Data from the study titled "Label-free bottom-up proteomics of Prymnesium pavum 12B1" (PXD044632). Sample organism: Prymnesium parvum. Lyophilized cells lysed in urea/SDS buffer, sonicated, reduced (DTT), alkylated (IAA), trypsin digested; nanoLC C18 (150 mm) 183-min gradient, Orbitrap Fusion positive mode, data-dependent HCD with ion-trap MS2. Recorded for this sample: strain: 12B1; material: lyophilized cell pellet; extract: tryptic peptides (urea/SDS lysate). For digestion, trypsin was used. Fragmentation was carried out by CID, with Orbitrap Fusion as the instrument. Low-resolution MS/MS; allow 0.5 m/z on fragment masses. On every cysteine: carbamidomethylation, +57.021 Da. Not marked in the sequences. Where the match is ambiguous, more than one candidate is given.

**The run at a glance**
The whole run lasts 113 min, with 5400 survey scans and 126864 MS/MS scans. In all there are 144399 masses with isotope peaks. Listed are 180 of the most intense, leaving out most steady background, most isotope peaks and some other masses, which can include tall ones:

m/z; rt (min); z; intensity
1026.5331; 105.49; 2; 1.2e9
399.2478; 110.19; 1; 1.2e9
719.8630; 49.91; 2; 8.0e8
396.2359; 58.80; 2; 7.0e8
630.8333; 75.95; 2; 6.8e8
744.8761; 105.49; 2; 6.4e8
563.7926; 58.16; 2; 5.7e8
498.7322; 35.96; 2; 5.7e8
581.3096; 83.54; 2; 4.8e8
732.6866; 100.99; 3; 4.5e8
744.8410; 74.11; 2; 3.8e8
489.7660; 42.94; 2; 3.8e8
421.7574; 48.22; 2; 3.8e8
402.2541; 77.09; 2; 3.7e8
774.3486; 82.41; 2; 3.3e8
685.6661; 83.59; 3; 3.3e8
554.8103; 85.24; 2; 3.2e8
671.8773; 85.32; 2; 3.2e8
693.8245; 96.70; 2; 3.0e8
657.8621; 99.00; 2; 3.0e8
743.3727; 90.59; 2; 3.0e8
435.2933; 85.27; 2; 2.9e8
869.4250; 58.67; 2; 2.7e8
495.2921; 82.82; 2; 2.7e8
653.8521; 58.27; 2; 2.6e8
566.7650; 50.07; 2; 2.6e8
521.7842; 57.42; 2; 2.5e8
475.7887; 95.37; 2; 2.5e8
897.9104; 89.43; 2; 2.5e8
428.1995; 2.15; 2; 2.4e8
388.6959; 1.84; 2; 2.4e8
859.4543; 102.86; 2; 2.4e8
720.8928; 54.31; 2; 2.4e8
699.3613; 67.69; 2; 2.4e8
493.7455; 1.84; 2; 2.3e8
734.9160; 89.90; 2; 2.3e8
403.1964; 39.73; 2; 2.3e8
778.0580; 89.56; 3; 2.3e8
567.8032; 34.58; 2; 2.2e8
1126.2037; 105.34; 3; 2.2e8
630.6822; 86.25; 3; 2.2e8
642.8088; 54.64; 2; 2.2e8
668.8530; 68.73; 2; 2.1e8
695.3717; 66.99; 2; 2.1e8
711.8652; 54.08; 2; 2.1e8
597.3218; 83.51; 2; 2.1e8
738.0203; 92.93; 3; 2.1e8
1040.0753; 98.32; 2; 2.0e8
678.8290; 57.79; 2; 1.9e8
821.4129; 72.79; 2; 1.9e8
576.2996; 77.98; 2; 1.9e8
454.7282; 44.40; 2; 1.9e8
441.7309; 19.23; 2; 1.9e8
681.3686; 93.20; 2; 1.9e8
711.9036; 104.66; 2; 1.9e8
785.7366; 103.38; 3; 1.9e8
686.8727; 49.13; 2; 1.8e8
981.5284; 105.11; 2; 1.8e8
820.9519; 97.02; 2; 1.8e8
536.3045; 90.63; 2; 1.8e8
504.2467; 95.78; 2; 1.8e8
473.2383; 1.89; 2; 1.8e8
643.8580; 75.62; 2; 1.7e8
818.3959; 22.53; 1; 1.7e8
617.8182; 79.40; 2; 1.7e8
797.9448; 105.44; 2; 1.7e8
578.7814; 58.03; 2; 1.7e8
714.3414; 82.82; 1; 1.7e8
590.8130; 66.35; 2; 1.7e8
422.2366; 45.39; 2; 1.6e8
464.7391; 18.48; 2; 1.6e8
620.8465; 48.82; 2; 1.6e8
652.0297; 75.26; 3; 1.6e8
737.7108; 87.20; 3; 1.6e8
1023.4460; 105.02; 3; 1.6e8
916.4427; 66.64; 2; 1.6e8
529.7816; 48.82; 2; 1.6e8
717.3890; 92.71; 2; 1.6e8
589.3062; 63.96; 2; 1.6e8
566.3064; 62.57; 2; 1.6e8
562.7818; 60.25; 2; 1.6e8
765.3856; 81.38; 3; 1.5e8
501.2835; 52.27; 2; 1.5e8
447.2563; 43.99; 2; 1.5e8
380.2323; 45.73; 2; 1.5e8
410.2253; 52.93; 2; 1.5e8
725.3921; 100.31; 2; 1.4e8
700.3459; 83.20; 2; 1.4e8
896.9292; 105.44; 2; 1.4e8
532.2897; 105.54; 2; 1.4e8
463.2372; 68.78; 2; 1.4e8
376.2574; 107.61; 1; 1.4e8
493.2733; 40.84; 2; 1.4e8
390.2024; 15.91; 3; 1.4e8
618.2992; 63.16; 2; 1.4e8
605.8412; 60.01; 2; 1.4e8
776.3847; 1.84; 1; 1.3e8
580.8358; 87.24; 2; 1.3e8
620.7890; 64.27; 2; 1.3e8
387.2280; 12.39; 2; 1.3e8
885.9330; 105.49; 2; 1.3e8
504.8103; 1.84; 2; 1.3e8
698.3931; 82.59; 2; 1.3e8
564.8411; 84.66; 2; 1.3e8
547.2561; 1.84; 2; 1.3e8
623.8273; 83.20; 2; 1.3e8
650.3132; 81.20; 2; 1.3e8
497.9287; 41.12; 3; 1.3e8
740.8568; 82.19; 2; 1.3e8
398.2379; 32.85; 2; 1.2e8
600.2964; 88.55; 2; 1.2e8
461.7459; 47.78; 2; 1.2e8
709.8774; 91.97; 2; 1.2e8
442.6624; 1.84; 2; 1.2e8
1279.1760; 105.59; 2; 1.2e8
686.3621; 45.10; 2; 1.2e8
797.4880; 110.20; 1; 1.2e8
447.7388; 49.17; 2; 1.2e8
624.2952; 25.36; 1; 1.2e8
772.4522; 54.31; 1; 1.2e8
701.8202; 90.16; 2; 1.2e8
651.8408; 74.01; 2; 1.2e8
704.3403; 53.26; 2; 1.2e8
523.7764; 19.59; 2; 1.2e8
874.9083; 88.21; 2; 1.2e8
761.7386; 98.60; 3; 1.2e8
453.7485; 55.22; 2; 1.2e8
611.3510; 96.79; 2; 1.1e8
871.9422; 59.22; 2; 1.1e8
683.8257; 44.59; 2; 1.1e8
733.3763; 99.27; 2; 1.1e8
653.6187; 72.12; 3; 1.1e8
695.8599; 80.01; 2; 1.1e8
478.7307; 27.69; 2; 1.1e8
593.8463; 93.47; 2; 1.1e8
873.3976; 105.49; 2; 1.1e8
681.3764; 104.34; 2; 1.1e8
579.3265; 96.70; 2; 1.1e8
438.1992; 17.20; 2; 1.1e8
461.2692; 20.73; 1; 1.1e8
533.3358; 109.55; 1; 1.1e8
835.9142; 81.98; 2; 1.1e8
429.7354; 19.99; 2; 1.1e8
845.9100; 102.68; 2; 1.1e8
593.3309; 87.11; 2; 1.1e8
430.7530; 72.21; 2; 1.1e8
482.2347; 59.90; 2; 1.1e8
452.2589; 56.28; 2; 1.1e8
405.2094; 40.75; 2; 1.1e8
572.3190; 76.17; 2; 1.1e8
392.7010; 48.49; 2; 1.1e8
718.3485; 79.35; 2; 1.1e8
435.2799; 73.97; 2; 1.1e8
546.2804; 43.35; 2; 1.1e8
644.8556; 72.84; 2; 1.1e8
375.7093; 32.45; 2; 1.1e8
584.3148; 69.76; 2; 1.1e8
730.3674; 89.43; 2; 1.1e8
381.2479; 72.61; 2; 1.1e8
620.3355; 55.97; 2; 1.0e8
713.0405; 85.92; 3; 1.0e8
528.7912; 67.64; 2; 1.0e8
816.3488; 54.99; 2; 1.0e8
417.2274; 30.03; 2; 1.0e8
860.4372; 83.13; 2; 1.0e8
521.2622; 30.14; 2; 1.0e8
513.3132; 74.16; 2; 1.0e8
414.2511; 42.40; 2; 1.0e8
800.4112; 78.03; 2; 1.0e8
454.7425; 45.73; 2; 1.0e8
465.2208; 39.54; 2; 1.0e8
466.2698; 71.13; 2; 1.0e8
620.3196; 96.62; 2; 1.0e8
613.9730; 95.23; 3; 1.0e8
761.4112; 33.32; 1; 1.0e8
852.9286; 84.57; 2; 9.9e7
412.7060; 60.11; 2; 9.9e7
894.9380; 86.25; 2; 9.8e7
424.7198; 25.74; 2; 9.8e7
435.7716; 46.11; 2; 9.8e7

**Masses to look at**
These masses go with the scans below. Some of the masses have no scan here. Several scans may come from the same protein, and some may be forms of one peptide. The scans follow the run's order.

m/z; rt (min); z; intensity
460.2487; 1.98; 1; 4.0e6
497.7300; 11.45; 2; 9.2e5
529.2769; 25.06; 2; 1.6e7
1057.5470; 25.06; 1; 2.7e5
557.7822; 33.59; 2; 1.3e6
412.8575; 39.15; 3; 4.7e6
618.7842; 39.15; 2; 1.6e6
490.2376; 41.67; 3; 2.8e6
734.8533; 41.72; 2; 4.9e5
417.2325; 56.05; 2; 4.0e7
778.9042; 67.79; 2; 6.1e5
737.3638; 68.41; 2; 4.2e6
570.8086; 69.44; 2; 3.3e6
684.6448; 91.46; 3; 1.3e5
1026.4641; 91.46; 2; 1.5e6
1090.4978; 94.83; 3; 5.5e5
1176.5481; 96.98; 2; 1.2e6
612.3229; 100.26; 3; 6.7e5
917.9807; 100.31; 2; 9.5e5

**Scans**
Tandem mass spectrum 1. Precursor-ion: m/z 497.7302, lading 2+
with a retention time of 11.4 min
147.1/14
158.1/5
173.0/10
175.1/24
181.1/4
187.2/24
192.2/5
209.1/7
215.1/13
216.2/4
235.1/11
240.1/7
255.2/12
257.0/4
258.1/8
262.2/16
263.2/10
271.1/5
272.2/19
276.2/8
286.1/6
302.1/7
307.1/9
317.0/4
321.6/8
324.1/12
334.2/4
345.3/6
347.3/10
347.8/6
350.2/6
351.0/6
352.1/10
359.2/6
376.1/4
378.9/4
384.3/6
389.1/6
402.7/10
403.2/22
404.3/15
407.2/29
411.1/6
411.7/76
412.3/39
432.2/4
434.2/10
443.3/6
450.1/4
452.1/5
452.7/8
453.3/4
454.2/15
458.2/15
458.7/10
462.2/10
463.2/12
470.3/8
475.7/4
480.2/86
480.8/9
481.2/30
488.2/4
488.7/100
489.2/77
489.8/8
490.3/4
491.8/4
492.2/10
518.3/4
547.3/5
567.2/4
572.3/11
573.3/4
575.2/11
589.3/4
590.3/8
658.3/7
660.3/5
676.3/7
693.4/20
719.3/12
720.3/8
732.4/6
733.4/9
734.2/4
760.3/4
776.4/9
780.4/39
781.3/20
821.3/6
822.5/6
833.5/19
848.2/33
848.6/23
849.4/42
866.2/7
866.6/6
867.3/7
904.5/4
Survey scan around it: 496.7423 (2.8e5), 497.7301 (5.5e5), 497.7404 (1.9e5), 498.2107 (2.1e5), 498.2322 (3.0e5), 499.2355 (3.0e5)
Proposed sequence: GDENRFEK (prob. 0.30)
From: Eukaryotic translation initiation factor 3 subunit G (AB1Y20_009192, A0AB34K1G2), if the peptide is right
Marked peaks: y1 at 147.1, y2 at 276.2, y5 at 693.4, y5^2 at 347.3, y6 at 822.5, y6^2 at 411.7, b2 at 173.0, b3 at 302.1, b5 at 572.3, b6 at 719.3, b7 at 848.2, y2-18 at 258.1, y5-17 at 676.3, p-18^2 at 488.7, b5 iso1 at 573.3

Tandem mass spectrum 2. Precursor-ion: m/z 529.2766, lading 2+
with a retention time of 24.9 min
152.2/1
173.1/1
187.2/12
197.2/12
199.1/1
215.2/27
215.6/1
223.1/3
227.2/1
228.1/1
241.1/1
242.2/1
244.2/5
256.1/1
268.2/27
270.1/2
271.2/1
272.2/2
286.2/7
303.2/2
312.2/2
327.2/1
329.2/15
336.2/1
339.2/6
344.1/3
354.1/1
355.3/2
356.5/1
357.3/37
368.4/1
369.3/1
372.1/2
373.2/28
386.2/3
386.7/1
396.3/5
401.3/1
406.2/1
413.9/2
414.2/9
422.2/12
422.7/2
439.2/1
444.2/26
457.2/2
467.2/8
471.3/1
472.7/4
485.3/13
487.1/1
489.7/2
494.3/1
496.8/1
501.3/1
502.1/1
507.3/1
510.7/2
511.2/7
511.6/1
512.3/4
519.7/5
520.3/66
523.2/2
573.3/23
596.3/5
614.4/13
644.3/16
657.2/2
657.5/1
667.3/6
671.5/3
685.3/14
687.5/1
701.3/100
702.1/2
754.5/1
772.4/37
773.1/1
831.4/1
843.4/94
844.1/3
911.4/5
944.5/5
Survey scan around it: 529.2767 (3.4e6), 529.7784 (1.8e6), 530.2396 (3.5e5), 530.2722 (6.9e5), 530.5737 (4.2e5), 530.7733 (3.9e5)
Proposed sequence: LTAAGAEAPEK (prob. 0.99)
From: Ubiquitin-like domain-containing protein (AB1Y20_002441, A0AB34JAN2)
Marked peaks: y3 at 373.2, y4 at 444.2, y5 at 573.3, y6 at 644.3, y7 at 701.3, y8 at 772.4, y9 at 843.4, y9^2 at 422.2, y10 at 944.5, y10^2 at 472.7, b2 at 215.2, b3 at 286.2, b4 at 357.3, b5 at 414.2, b6 at 485.3, b7 at 614.4, b8 at 685.3, b10 at 911.4, b2-18 at 197.2, b3-18 at 268.2, b4-18 at 339.2, b5-18 at 396.3, b6-18 at 467.2, b7-18 at 596.3, b8-18 at 667.3, a2 at 187.2, a4 at 329.2, a5 at 386.2, p-18^2 at 520.3

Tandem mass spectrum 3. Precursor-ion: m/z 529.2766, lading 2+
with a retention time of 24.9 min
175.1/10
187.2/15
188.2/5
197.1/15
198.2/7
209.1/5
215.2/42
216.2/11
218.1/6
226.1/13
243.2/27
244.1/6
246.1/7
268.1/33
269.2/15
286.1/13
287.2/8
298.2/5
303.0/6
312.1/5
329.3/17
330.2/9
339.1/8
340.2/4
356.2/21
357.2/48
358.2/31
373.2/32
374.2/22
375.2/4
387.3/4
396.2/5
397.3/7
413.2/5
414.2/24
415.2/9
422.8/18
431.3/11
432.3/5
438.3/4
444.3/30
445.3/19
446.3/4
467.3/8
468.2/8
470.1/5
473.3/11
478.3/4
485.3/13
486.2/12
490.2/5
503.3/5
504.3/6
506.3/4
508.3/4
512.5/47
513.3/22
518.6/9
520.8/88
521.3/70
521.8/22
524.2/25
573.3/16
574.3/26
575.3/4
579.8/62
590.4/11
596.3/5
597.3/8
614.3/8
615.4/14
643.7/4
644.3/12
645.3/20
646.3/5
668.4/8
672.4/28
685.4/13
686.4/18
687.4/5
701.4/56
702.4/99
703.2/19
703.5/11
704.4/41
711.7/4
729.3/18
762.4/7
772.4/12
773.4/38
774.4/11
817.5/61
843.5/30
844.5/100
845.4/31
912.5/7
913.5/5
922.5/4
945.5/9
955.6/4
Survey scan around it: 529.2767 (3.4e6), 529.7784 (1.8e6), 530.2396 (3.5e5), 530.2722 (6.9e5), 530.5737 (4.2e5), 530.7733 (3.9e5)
The same precursor as scan 2 and at about the same time. Shared peaks include scan 2's b8, y3, y4, y5, y6, y7, y8 and y9.
Proposed sequence: LTAAGAEAPEK (prob. 0.99)
From: Ubiquitin-like domain-containing protein (AB1Y20_002441, A0AB34JAN2)
Marked peaks: y3 at 373.2, y4 at 444.3, y5 at 573.3, y6 at 644.3, y7 at 701.4, y8 at 772.4, y9 at 843.5, b2 at 215.2, b3 at 286.1, b4 at 357.2, b5 at 414.2, b6 at 485.3, b7 at 614.3, b8 at 685.4, y3-17 at 356.2, b2-18 at 197.1, b3-18 at 268.1, b4-18 at 339.1, b5-18 at 396.2, b6-18 at 467.3, b7-18 at 596.3, a2 at 187.2, a4 at 329.3, b5 iso1 at 415.2

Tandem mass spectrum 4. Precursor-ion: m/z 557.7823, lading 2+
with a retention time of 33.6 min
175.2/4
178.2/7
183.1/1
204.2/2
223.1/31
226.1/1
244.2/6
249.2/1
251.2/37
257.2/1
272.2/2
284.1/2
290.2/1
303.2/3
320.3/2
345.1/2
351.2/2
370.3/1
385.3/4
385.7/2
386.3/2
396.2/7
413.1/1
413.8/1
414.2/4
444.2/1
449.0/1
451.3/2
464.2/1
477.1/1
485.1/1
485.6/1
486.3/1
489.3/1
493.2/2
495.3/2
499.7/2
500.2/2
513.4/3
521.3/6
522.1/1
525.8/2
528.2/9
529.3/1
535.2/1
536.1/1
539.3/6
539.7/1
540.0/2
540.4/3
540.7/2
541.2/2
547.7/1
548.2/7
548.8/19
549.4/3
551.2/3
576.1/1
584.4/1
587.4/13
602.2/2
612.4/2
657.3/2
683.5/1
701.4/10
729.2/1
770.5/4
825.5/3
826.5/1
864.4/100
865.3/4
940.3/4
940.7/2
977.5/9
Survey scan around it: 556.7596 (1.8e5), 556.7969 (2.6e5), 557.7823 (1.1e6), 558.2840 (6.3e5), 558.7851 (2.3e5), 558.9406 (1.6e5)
Proposed sequence: HIYNPSIDR (prob. 0.99)
From: Eukaryotic translation initiation factor 3 subunit G (AB1Y20_009192, A0AB34K1G2)
Marked peaks: y1 at 175.2, y5 at 587.4, y6 at 701.4, y7 at 864.4, y8 at 977.5, b2 at 251.2, b3 at 414.2, b4 at 528.2, b7 at 825.5, b8 at 940.3, y3-18 at 385.3, b3-18 at 396.2, a2 at 223.1, a4 at 500.2, p-18^2 at 548.8, b4 iso1 at 529.3, b7 iso1 at 826.5, y7 iso1 at 865.3

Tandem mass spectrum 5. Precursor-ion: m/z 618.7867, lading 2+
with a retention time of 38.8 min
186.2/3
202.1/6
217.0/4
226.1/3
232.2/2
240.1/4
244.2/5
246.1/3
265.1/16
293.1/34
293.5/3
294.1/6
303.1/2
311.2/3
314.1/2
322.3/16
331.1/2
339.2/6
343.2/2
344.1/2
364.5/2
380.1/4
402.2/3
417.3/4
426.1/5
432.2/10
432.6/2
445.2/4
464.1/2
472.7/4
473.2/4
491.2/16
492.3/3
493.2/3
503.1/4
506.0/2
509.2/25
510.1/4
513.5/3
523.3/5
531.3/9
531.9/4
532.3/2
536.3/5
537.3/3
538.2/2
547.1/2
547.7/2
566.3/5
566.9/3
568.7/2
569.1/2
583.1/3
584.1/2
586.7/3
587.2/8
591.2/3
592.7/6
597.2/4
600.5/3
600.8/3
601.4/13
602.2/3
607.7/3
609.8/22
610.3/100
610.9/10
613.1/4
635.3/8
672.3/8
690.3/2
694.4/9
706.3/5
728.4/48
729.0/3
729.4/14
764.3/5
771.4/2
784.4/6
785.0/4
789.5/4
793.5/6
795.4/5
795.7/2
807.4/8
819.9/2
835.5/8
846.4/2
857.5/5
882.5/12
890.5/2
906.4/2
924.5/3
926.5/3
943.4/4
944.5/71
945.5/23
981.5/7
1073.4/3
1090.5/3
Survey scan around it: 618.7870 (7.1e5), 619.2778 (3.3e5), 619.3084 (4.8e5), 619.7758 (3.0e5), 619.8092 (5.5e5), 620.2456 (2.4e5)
Proposed sequence: YESEPDVNGVK (prob. 0.99)
From: Eukaryotic translation initiation factor 3 subunit G (AB1Y20_009192, A0AB34K1G2)
Marked peaks: y2 at 246.1, y3 at 303.1, y4 at 417.3, y7 at 728.4, y8 at 857.5, y9 at 944.5, b2 at 293.1, b3 at 380.1, b4 at 509.2, b10 at 1090.5, y9-18 at 926.5, b4-18 at 491.2, a2 at 265.1, p-18^2 at 609.8, b4-18 iso1 at 492.3, b4 iso1 at 510.1, y9 iso1 at 945.5

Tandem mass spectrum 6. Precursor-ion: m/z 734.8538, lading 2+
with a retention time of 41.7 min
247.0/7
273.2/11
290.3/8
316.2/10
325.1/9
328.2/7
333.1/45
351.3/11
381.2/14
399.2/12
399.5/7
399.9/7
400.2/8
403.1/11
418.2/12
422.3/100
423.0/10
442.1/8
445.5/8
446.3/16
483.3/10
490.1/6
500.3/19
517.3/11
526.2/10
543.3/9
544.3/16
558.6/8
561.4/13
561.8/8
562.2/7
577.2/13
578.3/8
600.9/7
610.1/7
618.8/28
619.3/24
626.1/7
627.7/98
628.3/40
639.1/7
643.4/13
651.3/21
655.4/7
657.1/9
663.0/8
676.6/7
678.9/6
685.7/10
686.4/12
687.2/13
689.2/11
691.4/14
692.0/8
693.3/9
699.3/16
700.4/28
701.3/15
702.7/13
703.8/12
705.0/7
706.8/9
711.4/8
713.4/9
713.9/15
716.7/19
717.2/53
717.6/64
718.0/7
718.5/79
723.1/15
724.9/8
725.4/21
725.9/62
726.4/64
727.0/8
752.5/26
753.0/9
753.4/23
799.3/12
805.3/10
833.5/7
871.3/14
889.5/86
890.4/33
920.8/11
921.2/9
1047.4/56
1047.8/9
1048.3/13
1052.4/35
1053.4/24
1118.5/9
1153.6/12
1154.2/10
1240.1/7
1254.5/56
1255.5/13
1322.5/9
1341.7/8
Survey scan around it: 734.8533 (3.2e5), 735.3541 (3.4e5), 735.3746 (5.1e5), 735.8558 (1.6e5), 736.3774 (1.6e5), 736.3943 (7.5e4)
Proposed sequence: TITTYHTNDAGFK (prob. 0.99)
From: Eukaryotic translation initiation factor 3 subunit G (AB1Y20_009192, A0AB34K1G2)
Marked peaks: y3 at 351.3, y4 at 422.3, y6 at 651.3, y7 at 752.5, y8 at 889.5, y8^2 at 445.5, y9 at 1052.4, y10 at 1153.6, y11 at 1254.5, y11^2 at 627.7, b3 at 316.2, b6 at 717.6, b9 at 1047.4, b10 at 1118.5, b12 at 1322.5, b4-18 at 399.2, b6-18 at 699.3, p-18^2 at 725.9, y8 iso1 at 890.4, y9 iso1 at 1053.4, y11 iso1 at 1255.5

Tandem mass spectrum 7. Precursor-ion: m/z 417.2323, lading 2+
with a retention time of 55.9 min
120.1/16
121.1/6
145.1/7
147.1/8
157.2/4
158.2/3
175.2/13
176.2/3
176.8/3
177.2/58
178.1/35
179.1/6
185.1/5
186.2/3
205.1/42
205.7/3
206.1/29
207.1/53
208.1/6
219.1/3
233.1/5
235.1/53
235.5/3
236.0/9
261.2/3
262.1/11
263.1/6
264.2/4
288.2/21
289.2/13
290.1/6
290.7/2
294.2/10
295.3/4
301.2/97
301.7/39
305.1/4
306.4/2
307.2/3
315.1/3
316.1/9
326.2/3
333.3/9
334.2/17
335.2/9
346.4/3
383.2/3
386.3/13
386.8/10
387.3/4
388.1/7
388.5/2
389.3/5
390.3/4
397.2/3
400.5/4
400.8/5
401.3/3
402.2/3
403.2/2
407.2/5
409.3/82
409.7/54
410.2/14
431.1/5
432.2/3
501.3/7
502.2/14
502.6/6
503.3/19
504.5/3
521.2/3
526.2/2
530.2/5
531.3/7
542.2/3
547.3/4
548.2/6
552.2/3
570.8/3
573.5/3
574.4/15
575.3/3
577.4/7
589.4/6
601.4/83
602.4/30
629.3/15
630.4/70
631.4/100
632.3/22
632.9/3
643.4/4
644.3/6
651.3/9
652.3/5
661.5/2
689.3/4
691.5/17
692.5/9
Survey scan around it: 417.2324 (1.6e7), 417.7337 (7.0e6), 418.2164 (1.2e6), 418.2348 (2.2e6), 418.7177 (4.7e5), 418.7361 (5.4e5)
Proposed sequence: none found

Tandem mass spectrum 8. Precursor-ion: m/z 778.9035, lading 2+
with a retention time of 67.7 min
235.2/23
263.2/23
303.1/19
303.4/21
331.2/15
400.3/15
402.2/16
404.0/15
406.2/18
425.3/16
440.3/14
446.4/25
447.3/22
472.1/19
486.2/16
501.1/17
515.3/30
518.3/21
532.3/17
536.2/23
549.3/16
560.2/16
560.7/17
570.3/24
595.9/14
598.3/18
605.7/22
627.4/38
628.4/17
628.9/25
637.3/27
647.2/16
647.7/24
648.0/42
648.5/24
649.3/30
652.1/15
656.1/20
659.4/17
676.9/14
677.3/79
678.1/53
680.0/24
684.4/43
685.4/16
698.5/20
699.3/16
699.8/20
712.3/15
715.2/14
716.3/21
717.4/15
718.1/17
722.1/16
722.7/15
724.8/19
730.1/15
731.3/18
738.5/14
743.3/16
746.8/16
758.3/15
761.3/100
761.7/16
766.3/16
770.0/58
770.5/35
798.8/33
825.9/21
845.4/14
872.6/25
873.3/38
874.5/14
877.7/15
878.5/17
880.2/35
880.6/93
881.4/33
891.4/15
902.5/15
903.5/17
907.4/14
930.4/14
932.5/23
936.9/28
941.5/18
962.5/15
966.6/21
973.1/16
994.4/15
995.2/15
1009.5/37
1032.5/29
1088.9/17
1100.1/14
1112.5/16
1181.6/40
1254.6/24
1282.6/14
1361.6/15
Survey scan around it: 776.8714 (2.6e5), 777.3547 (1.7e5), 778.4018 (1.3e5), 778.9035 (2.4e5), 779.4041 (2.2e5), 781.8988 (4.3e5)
Proposed sequence: VYLGDEPVGGPAVQR (prob. 0.99)
From: Flavin-containing monooxygenase (AB1Y20_014024, A0AB34IG65)
Marked peaks: y2 at 303.1, y3 at 402.2, y5 at 570.3, y6 at 627.4, y7 at 684.4, y9 at 880.6, y10 at 1009.5, y12 at 1181.6, y13^2 at 648.0, b2 at 263.2, b6 at 677.3, b8 at 873.3, b9 at 930.4, b13 at 1254.6, a2 at 235.2, p-18^2 at 770.0, y6 iso1 at 628.4, y7 iso1 at 685.4, b8 iso1 at 874.5, y9 iso1 at 881.4

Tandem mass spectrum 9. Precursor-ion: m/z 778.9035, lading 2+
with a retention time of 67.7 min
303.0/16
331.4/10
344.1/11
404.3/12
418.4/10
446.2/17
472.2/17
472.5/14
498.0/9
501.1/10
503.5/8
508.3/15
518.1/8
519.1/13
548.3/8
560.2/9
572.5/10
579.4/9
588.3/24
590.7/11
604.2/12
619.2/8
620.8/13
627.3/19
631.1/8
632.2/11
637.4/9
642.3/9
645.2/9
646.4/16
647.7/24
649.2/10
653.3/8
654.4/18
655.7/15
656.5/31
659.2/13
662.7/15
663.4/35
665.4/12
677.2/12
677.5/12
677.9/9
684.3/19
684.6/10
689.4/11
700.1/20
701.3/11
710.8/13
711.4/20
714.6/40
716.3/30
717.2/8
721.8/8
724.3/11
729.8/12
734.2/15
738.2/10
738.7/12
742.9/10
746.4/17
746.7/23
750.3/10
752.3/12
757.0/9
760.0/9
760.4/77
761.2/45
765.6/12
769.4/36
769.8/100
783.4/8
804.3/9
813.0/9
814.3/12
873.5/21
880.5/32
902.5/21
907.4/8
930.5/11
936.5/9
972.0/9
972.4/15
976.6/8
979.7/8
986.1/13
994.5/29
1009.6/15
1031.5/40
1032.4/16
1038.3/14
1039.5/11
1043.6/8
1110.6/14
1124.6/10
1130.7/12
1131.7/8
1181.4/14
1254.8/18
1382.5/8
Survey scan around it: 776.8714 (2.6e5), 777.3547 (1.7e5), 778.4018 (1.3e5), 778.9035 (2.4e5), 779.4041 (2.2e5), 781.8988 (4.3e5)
Same precursor as scan 8 and at about the same time. Shared peaks include scan 8's b8, b9, y6, y7, y9 and y10.
Proposed sequence: VYLGDEPVGGPAVQR (prob. 0.99)
From: Flavin-containing monooxygenase (AB1Y20_014024, A0AB34IG65)
Marked peaks: y6 at 627.3, y7 at 684.3, y8 at 783.4, y9 at 880.5, y10 at 1009.6, y11 at 1124.6, b5 at 548.3, b8 at 873.5, b9 at 930.5, p-18^2 at 769.8

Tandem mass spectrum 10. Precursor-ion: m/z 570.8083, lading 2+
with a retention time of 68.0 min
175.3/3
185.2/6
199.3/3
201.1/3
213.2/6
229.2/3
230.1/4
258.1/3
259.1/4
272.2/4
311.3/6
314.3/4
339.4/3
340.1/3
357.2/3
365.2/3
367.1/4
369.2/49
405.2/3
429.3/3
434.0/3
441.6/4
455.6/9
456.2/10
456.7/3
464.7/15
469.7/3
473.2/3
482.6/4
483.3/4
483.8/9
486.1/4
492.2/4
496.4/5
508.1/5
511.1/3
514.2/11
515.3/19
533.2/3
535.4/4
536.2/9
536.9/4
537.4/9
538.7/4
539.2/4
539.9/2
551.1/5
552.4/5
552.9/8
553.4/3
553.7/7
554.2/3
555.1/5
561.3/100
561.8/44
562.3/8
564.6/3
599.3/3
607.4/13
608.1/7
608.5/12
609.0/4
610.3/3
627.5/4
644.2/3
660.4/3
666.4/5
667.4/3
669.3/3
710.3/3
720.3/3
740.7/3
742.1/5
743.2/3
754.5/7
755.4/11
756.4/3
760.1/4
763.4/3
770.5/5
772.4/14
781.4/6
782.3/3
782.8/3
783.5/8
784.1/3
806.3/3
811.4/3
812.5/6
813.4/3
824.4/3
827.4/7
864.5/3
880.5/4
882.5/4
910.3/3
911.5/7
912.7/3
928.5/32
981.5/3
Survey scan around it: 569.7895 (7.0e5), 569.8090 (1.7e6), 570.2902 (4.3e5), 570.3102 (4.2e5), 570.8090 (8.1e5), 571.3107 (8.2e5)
Proposed sequence: no reliable match

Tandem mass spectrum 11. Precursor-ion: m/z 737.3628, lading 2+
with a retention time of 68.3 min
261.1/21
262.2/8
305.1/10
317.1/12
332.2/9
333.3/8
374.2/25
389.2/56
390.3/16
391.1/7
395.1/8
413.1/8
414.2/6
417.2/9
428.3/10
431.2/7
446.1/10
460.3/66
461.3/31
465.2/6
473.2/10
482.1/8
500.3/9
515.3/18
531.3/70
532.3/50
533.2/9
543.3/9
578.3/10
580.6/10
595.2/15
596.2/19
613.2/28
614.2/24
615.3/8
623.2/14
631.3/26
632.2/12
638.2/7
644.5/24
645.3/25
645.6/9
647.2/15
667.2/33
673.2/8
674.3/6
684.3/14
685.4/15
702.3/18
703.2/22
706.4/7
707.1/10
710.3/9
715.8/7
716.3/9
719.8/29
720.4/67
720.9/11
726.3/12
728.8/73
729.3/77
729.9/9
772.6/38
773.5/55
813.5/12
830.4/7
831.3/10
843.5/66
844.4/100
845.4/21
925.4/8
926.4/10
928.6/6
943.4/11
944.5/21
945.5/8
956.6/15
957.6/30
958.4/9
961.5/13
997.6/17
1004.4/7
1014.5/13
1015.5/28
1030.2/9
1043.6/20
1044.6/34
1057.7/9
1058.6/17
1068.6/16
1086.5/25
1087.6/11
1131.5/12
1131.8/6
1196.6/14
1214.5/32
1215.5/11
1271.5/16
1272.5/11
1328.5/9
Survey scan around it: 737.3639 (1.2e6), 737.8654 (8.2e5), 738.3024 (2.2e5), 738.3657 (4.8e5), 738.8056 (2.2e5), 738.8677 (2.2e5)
Proposed sequence: GGDGGSSLAQLAAGAGGK (prob. 0.99)
From: Eukaryotic translation initiation factor 3 subunit G (AB1Y20_009192, A0AB34K1G2)
Marked peaks: y3 at 261.1, y4 at 332.2, y5 at 389.2, y6 at 460.3, y7 at 531.3, y8 at 644.5, y9 at 772.6, y10 at 843.5, y11 at 956.6, y12 at 1043.6, b6 at 431.2, b8 at 631.3, b9 at 702.3, b10 at 830.4, b11 at 943.4, b12 at 1014.5, b6-18 at 413.1, b8-18 at 613.2, b9-18 at 684.3, b11-18 at 925.4, p-18^2 at 728.8, p-17^2 at 729.3, y5 iso1 at 390.3, b8 iso1 at 632.2

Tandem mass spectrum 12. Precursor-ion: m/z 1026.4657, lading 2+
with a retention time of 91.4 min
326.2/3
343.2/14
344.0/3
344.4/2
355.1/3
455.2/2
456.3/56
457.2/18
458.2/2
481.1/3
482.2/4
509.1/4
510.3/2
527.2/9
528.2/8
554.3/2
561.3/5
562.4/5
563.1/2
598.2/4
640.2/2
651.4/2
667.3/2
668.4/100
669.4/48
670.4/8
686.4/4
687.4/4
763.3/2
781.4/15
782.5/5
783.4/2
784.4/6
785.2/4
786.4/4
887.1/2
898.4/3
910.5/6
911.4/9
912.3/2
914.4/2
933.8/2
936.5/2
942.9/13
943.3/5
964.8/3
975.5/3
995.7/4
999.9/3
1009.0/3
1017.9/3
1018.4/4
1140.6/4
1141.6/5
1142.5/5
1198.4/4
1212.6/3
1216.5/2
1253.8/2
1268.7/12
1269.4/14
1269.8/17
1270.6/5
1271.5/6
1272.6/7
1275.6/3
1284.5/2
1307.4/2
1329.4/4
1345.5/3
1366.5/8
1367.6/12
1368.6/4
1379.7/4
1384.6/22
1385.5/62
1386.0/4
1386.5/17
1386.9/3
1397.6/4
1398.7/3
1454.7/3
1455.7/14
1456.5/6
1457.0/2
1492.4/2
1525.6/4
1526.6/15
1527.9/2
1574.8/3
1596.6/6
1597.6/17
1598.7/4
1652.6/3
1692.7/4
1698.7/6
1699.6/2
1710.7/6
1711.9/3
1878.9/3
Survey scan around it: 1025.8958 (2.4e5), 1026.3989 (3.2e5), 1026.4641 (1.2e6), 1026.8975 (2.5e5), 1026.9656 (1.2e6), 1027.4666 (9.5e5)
Proposed sequence: PAWGDAGEGADDEIPDLPAR (prob. 0.99)
From: Eukaryotic translation initiation factor 3 subunit G (AB1Y20_009192, A0AB34K1G2)
Marked peaks: y3 at 343.2, y4 at 456.3, y6 at 668.4, y7 at 781.4, y8 at 910.5, y10 at 1140.6, y12 at 1268.7, y13 at 1397.6, y14 at 1454.7, y18^2 at 942.9, b3 at 355.1, b5 at 527.2, b6 at 598.2, b8 at 784.4, b10 at 912.3, b12 at 1142.5, b13 at 1271.5, b14 at 1384.6, b16 at 1596.6, y3-17 at 326.2, y5-17 at 554.3, y6-17 at 651.4, y13-18 at 1379.7, b14-18 at 1366.5, b14-17 at 1367.6, y4 iso1 at 457.2, y6 iso1 at 669.4, y7 iso1 at 782.5, b14-17 iso1 at 1368.6, y13 iso1 at 1398.7

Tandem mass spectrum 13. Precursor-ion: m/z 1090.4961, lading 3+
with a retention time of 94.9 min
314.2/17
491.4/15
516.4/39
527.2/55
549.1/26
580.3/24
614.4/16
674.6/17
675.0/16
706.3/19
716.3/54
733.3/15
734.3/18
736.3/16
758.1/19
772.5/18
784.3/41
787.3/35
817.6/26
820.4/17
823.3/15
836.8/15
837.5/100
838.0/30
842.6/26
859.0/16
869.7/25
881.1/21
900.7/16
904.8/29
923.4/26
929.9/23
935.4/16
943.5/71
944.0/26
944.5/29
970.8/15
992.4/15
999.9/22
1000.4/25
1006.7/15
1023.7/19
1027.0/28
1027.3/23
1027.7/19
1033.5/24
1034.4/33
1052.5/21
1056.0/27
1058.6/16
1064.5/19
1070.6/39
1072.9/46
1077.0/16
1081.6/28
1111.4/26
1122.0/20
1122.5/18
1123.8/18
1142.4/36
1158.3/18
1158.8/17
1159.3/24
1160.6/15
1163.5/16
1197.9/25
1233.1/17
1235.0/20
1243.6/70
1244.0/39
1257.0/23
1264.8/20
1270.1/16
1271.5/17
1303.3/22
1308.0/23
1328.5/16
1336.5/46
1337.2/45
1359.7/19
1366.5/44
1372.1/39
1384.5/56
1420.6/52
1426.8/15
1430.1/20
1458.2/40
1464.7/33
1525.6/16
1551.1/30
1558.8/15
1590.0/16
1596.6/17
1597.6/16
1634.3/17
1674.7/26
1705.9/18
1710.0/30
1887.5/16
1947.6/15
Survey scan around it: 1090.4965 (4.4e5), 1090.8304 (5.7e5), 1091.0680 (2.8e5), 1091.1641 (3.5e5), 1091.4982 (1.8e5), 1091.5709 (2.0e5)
Relative to scan 12, the neutral mass is about 1217.55 Da heavier. Shared peaks include scan 12's b5, b8, b12, b14 and b16.
Proposed sequence: PAWGDAGEGADDEIPDLPARYESEPDVNGVK (prob. 0.99)
From: Eukaryotic translation initiation factor 3 subunit G (AB1Y20_009192, A0AB34K1G2)
Marked peaks: y5 at 516.4, y9 at 944.5, y15^2 at 837.5, y17^2 at 943.5, y18^2 at 999.9, y19^2 at 1064.5, y20^2 at 1122.0, y23^2 at 1243.6, y24^2 at 1308.0, y25^2 at 1336.5, y26^2 at 1372.1, y28^2 at 1458.2, y29^2 at 1551.1, y29^3 at 1034.4, b5 at 527.2, b8 at 784.3, b11 at 1027.3, b12 at 1142.4, b14 at 1384.5, b16 at 1596.6, b22^2 at 1163.5, y27-18^2 at 1420.6, b6-18 at 580.3, b9-18 at 823.3, b14-18 at 1366.5, b13 or b24^2 at 1271.5, b16 iso1 at 1597.6

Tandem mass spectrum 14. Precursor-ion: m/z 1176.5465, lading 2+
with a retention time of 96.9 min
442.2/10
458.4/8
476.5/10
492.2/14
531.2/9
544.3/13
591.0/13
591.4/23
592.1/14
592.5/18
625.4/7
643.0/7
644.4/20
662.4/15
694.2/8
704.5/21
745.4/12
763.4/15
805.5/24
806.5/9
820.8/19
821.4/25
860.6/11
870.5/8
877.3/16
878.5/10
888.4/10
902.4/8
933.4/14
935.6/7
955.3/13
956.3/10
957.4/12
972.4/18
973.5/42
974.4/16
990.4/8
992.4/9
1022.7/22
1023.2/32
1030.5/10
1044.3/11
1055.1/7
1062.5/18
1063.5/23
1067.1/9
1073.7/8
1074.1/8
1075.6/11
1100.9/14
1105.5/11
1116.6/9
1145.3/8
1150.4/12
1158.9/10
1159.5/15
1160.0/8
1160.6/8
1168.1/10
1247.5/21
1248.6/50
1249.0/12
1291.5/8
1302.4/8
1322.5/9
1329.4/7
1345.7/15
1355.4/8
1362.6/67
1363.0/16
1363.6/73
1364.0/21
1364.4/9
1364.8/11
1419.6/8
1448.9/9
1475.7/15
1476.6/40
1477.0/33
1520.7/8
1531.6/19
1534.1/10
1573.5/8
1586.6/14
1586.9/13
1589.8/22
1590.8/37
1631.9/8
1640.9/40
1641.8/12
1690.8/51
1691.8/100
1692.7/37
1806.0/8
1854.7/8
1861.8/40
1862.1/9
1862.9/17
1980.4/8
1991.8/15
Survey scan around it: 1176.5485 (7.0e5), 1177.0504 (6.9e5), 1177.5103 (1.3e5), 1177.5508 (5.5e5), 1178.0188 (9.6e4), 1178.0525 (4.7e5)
Proposed sequence: GFTDAGITNLDANEQTLDMTPK (prob. 0.99)
From: Eukaryotic translation initiation factor 3 subunit G (AB1Y20_009192, A0AB34K1G2)
Marked peaks: y4 at 476.5, y5 at 591.4, y6 at 704.5, y7 at 805.5, y8 at 933.4, y9 at 1062.5, y11 at 1247.5, y12 at 1362.6, y13 at 1475.7, y14 at 1589.8, y15 at 1690.8, b5 at 492.2, b7 at 662.4, b8 at 763.4, b9 at 877.3, b10 at 990.4, b11 at 1105.5, b14 at 1419.6, y4-18 at 458.4, y12-17 at 1345.7, b6-18 at 531.2, b7-18 at 644.4, b8-18 at 745.4, b9-17 at 860.6, b10-18 at 972.4, b10-17 at 973.5, b16-17 at 1631.9, b12-17 or y10-17 at 1159.5, y7 iso1 at 806.5, b10-17 iso1 at 974.4

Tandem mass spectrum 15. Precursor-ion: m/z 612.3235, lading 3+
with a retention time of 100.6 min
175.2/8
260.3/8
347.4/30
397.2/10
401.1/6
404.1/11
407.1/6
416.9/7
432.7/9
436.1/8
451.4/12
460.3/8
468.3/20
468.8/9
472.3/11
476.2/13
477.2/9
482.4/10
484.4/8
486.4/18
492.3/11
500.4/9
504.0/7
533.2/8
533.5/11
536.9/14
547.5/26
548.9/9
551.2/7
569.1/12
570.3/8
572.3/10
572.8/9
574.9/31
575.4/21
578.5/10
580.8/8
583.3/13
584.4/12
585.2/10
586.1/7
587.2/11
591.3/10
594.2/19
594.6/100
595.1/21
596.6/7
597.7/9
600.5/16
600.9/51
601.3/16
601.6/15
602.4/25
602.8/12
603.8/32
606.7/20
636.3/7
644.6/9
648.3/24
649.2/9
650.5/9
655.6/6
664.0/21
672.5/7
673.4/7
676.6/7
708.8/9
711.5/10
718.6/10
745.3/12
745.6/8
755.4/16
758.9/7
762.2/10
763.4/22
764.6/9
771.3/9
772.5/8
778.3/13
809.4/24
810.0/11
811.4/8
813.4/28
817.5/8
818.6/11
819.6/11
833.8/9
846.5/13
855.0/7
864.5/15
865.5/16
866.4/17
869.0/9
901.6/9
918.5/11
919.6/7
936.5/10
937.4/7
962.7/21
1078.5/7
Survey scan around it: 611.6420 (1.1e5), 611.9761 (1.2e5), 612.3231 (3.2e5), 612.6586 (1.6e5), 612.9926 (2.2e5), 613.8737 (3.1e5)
Proposed sequence: VTTVSIAVEATDTAESLK (prob. 0.99)
From: Ubiquitin-like domain-containing protein (AB1Y20_002441, A0AB34JAN2)
Marked peaks: y2 at 260.3, y3 at 347.4, y4 at 476.2, y5 at 547.5, y6 at 648.3, y7 at 763.4, y8 at 864.5, y9^2 at 468.3, b4 at 401.1, b6 at 601.3, b7 at 672.5, b8 at 771.3, b10^2 at 486.4, b11^2 at 536.9, b12^2 at 594.6, y8-18 at 846.5, b6-18 at 583.3, y6 iso1 at 649.2

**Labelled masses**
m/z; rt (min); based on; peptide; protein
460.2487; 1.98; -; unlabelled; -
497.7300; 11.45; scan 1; GDENRFEK (only a guess); Eukaryotic translation initiation factor 3 subunit G (A0AB34K1G2), if the peptide is right
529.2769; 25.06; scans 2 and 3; LTAAGAEAPEK; Ubiquitin-like domain-containing protein (A0AB34JAN2)
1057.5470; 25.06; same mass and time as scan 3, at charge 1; LTAAGAEAPEK; Ubiquitin-like domain-containing protein (A0AB34JAN2)
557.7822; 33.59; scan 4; HIYNPSIDR; Eukaryotic translation initiation factor 3 subunit G (A0AB34K1G2)
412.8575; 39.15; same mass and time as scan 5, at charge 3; YESEPDVNGVK; Eukaryotic translation initiation factor 3 subunit G (A0AB34K1G2)
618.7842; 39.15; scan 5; YESEPDVNGVK; Eukaryotic translation initiation factor 3 subunit G (A0AB34K1G2)
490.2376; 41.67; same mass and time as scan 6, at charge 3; TITTYHTNDAGFK; Eukaryotic translation initiation factor 3 subunit G (A0AB34K1G2)
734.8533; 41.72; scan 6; TITTYHTNDAGFK; Eukaryotic translation initiation factor 3 subunit G (A0AB34K1G2)
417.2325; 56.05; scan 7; unlabelled; -
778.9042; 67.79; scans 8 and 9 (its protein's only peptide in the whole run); VYLGDEPVGGPAVQR; Flavin-containing monooxygenase (A0AB34IG65) (rests on one peptide)
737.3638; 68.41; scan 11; GGDGGSSLAQLAAGAGGK; Eukaryotic translation initiation factor 3 subunit G (A0AB34K1G2)
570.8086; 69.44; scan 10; unlabelled; -
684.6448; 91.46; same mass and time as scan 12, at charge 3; PAWGDAGEGADDEIPDLPAR; Eukaryotic translation initiation factor 3 subunit G (A0AB34K1G2)
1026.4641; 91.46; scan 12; PAWGDAGEGADDEIPDLPAR; Eukaryotic translation initiation factor 3 subunit G (A0AB34K1G2)
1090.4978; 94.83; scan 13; PAWGDAGEGADDEIPDLPARYESEPDVNGVK; Eukaryotic translation initiation factor 3 subunit G (A0AB34K1G2)
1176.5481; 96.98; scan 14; GFTDAGITNLDANEQTLDMTPK; Eukaryotic translation initiation factor 3 subunit G (A0AB34K1G2)
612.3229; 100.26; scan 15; VTTVSIAVEATDTAESLK; Ubiquitin-like domain-containing protein (A0AB34JAN2)
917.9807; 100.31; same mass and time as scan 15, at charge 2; VTTVSIAVEATDTAESLK; Ubiquitin-like domain-containing protein (A0AB34JAN2)

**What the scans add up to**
- Scans 2, 3 and 15: 2 peptides of Ubiquitin-like domain-containing protein (AB1Y20_002441, A0AB34JAN2). These scans cover residues 88-105 and 108-118 of its 149 residues.
- Scans 4, 5, 6, 11, 12, 13 and 14: 7 peptides of Eukaryotic translation initiation factor 3 subunit G (AB1Y20_009192, A0AB34K1G2). These scans cover residues 2-45, 88-109, 173-190 and 328-336 of its 339 residues. Scan 1 may belong here too.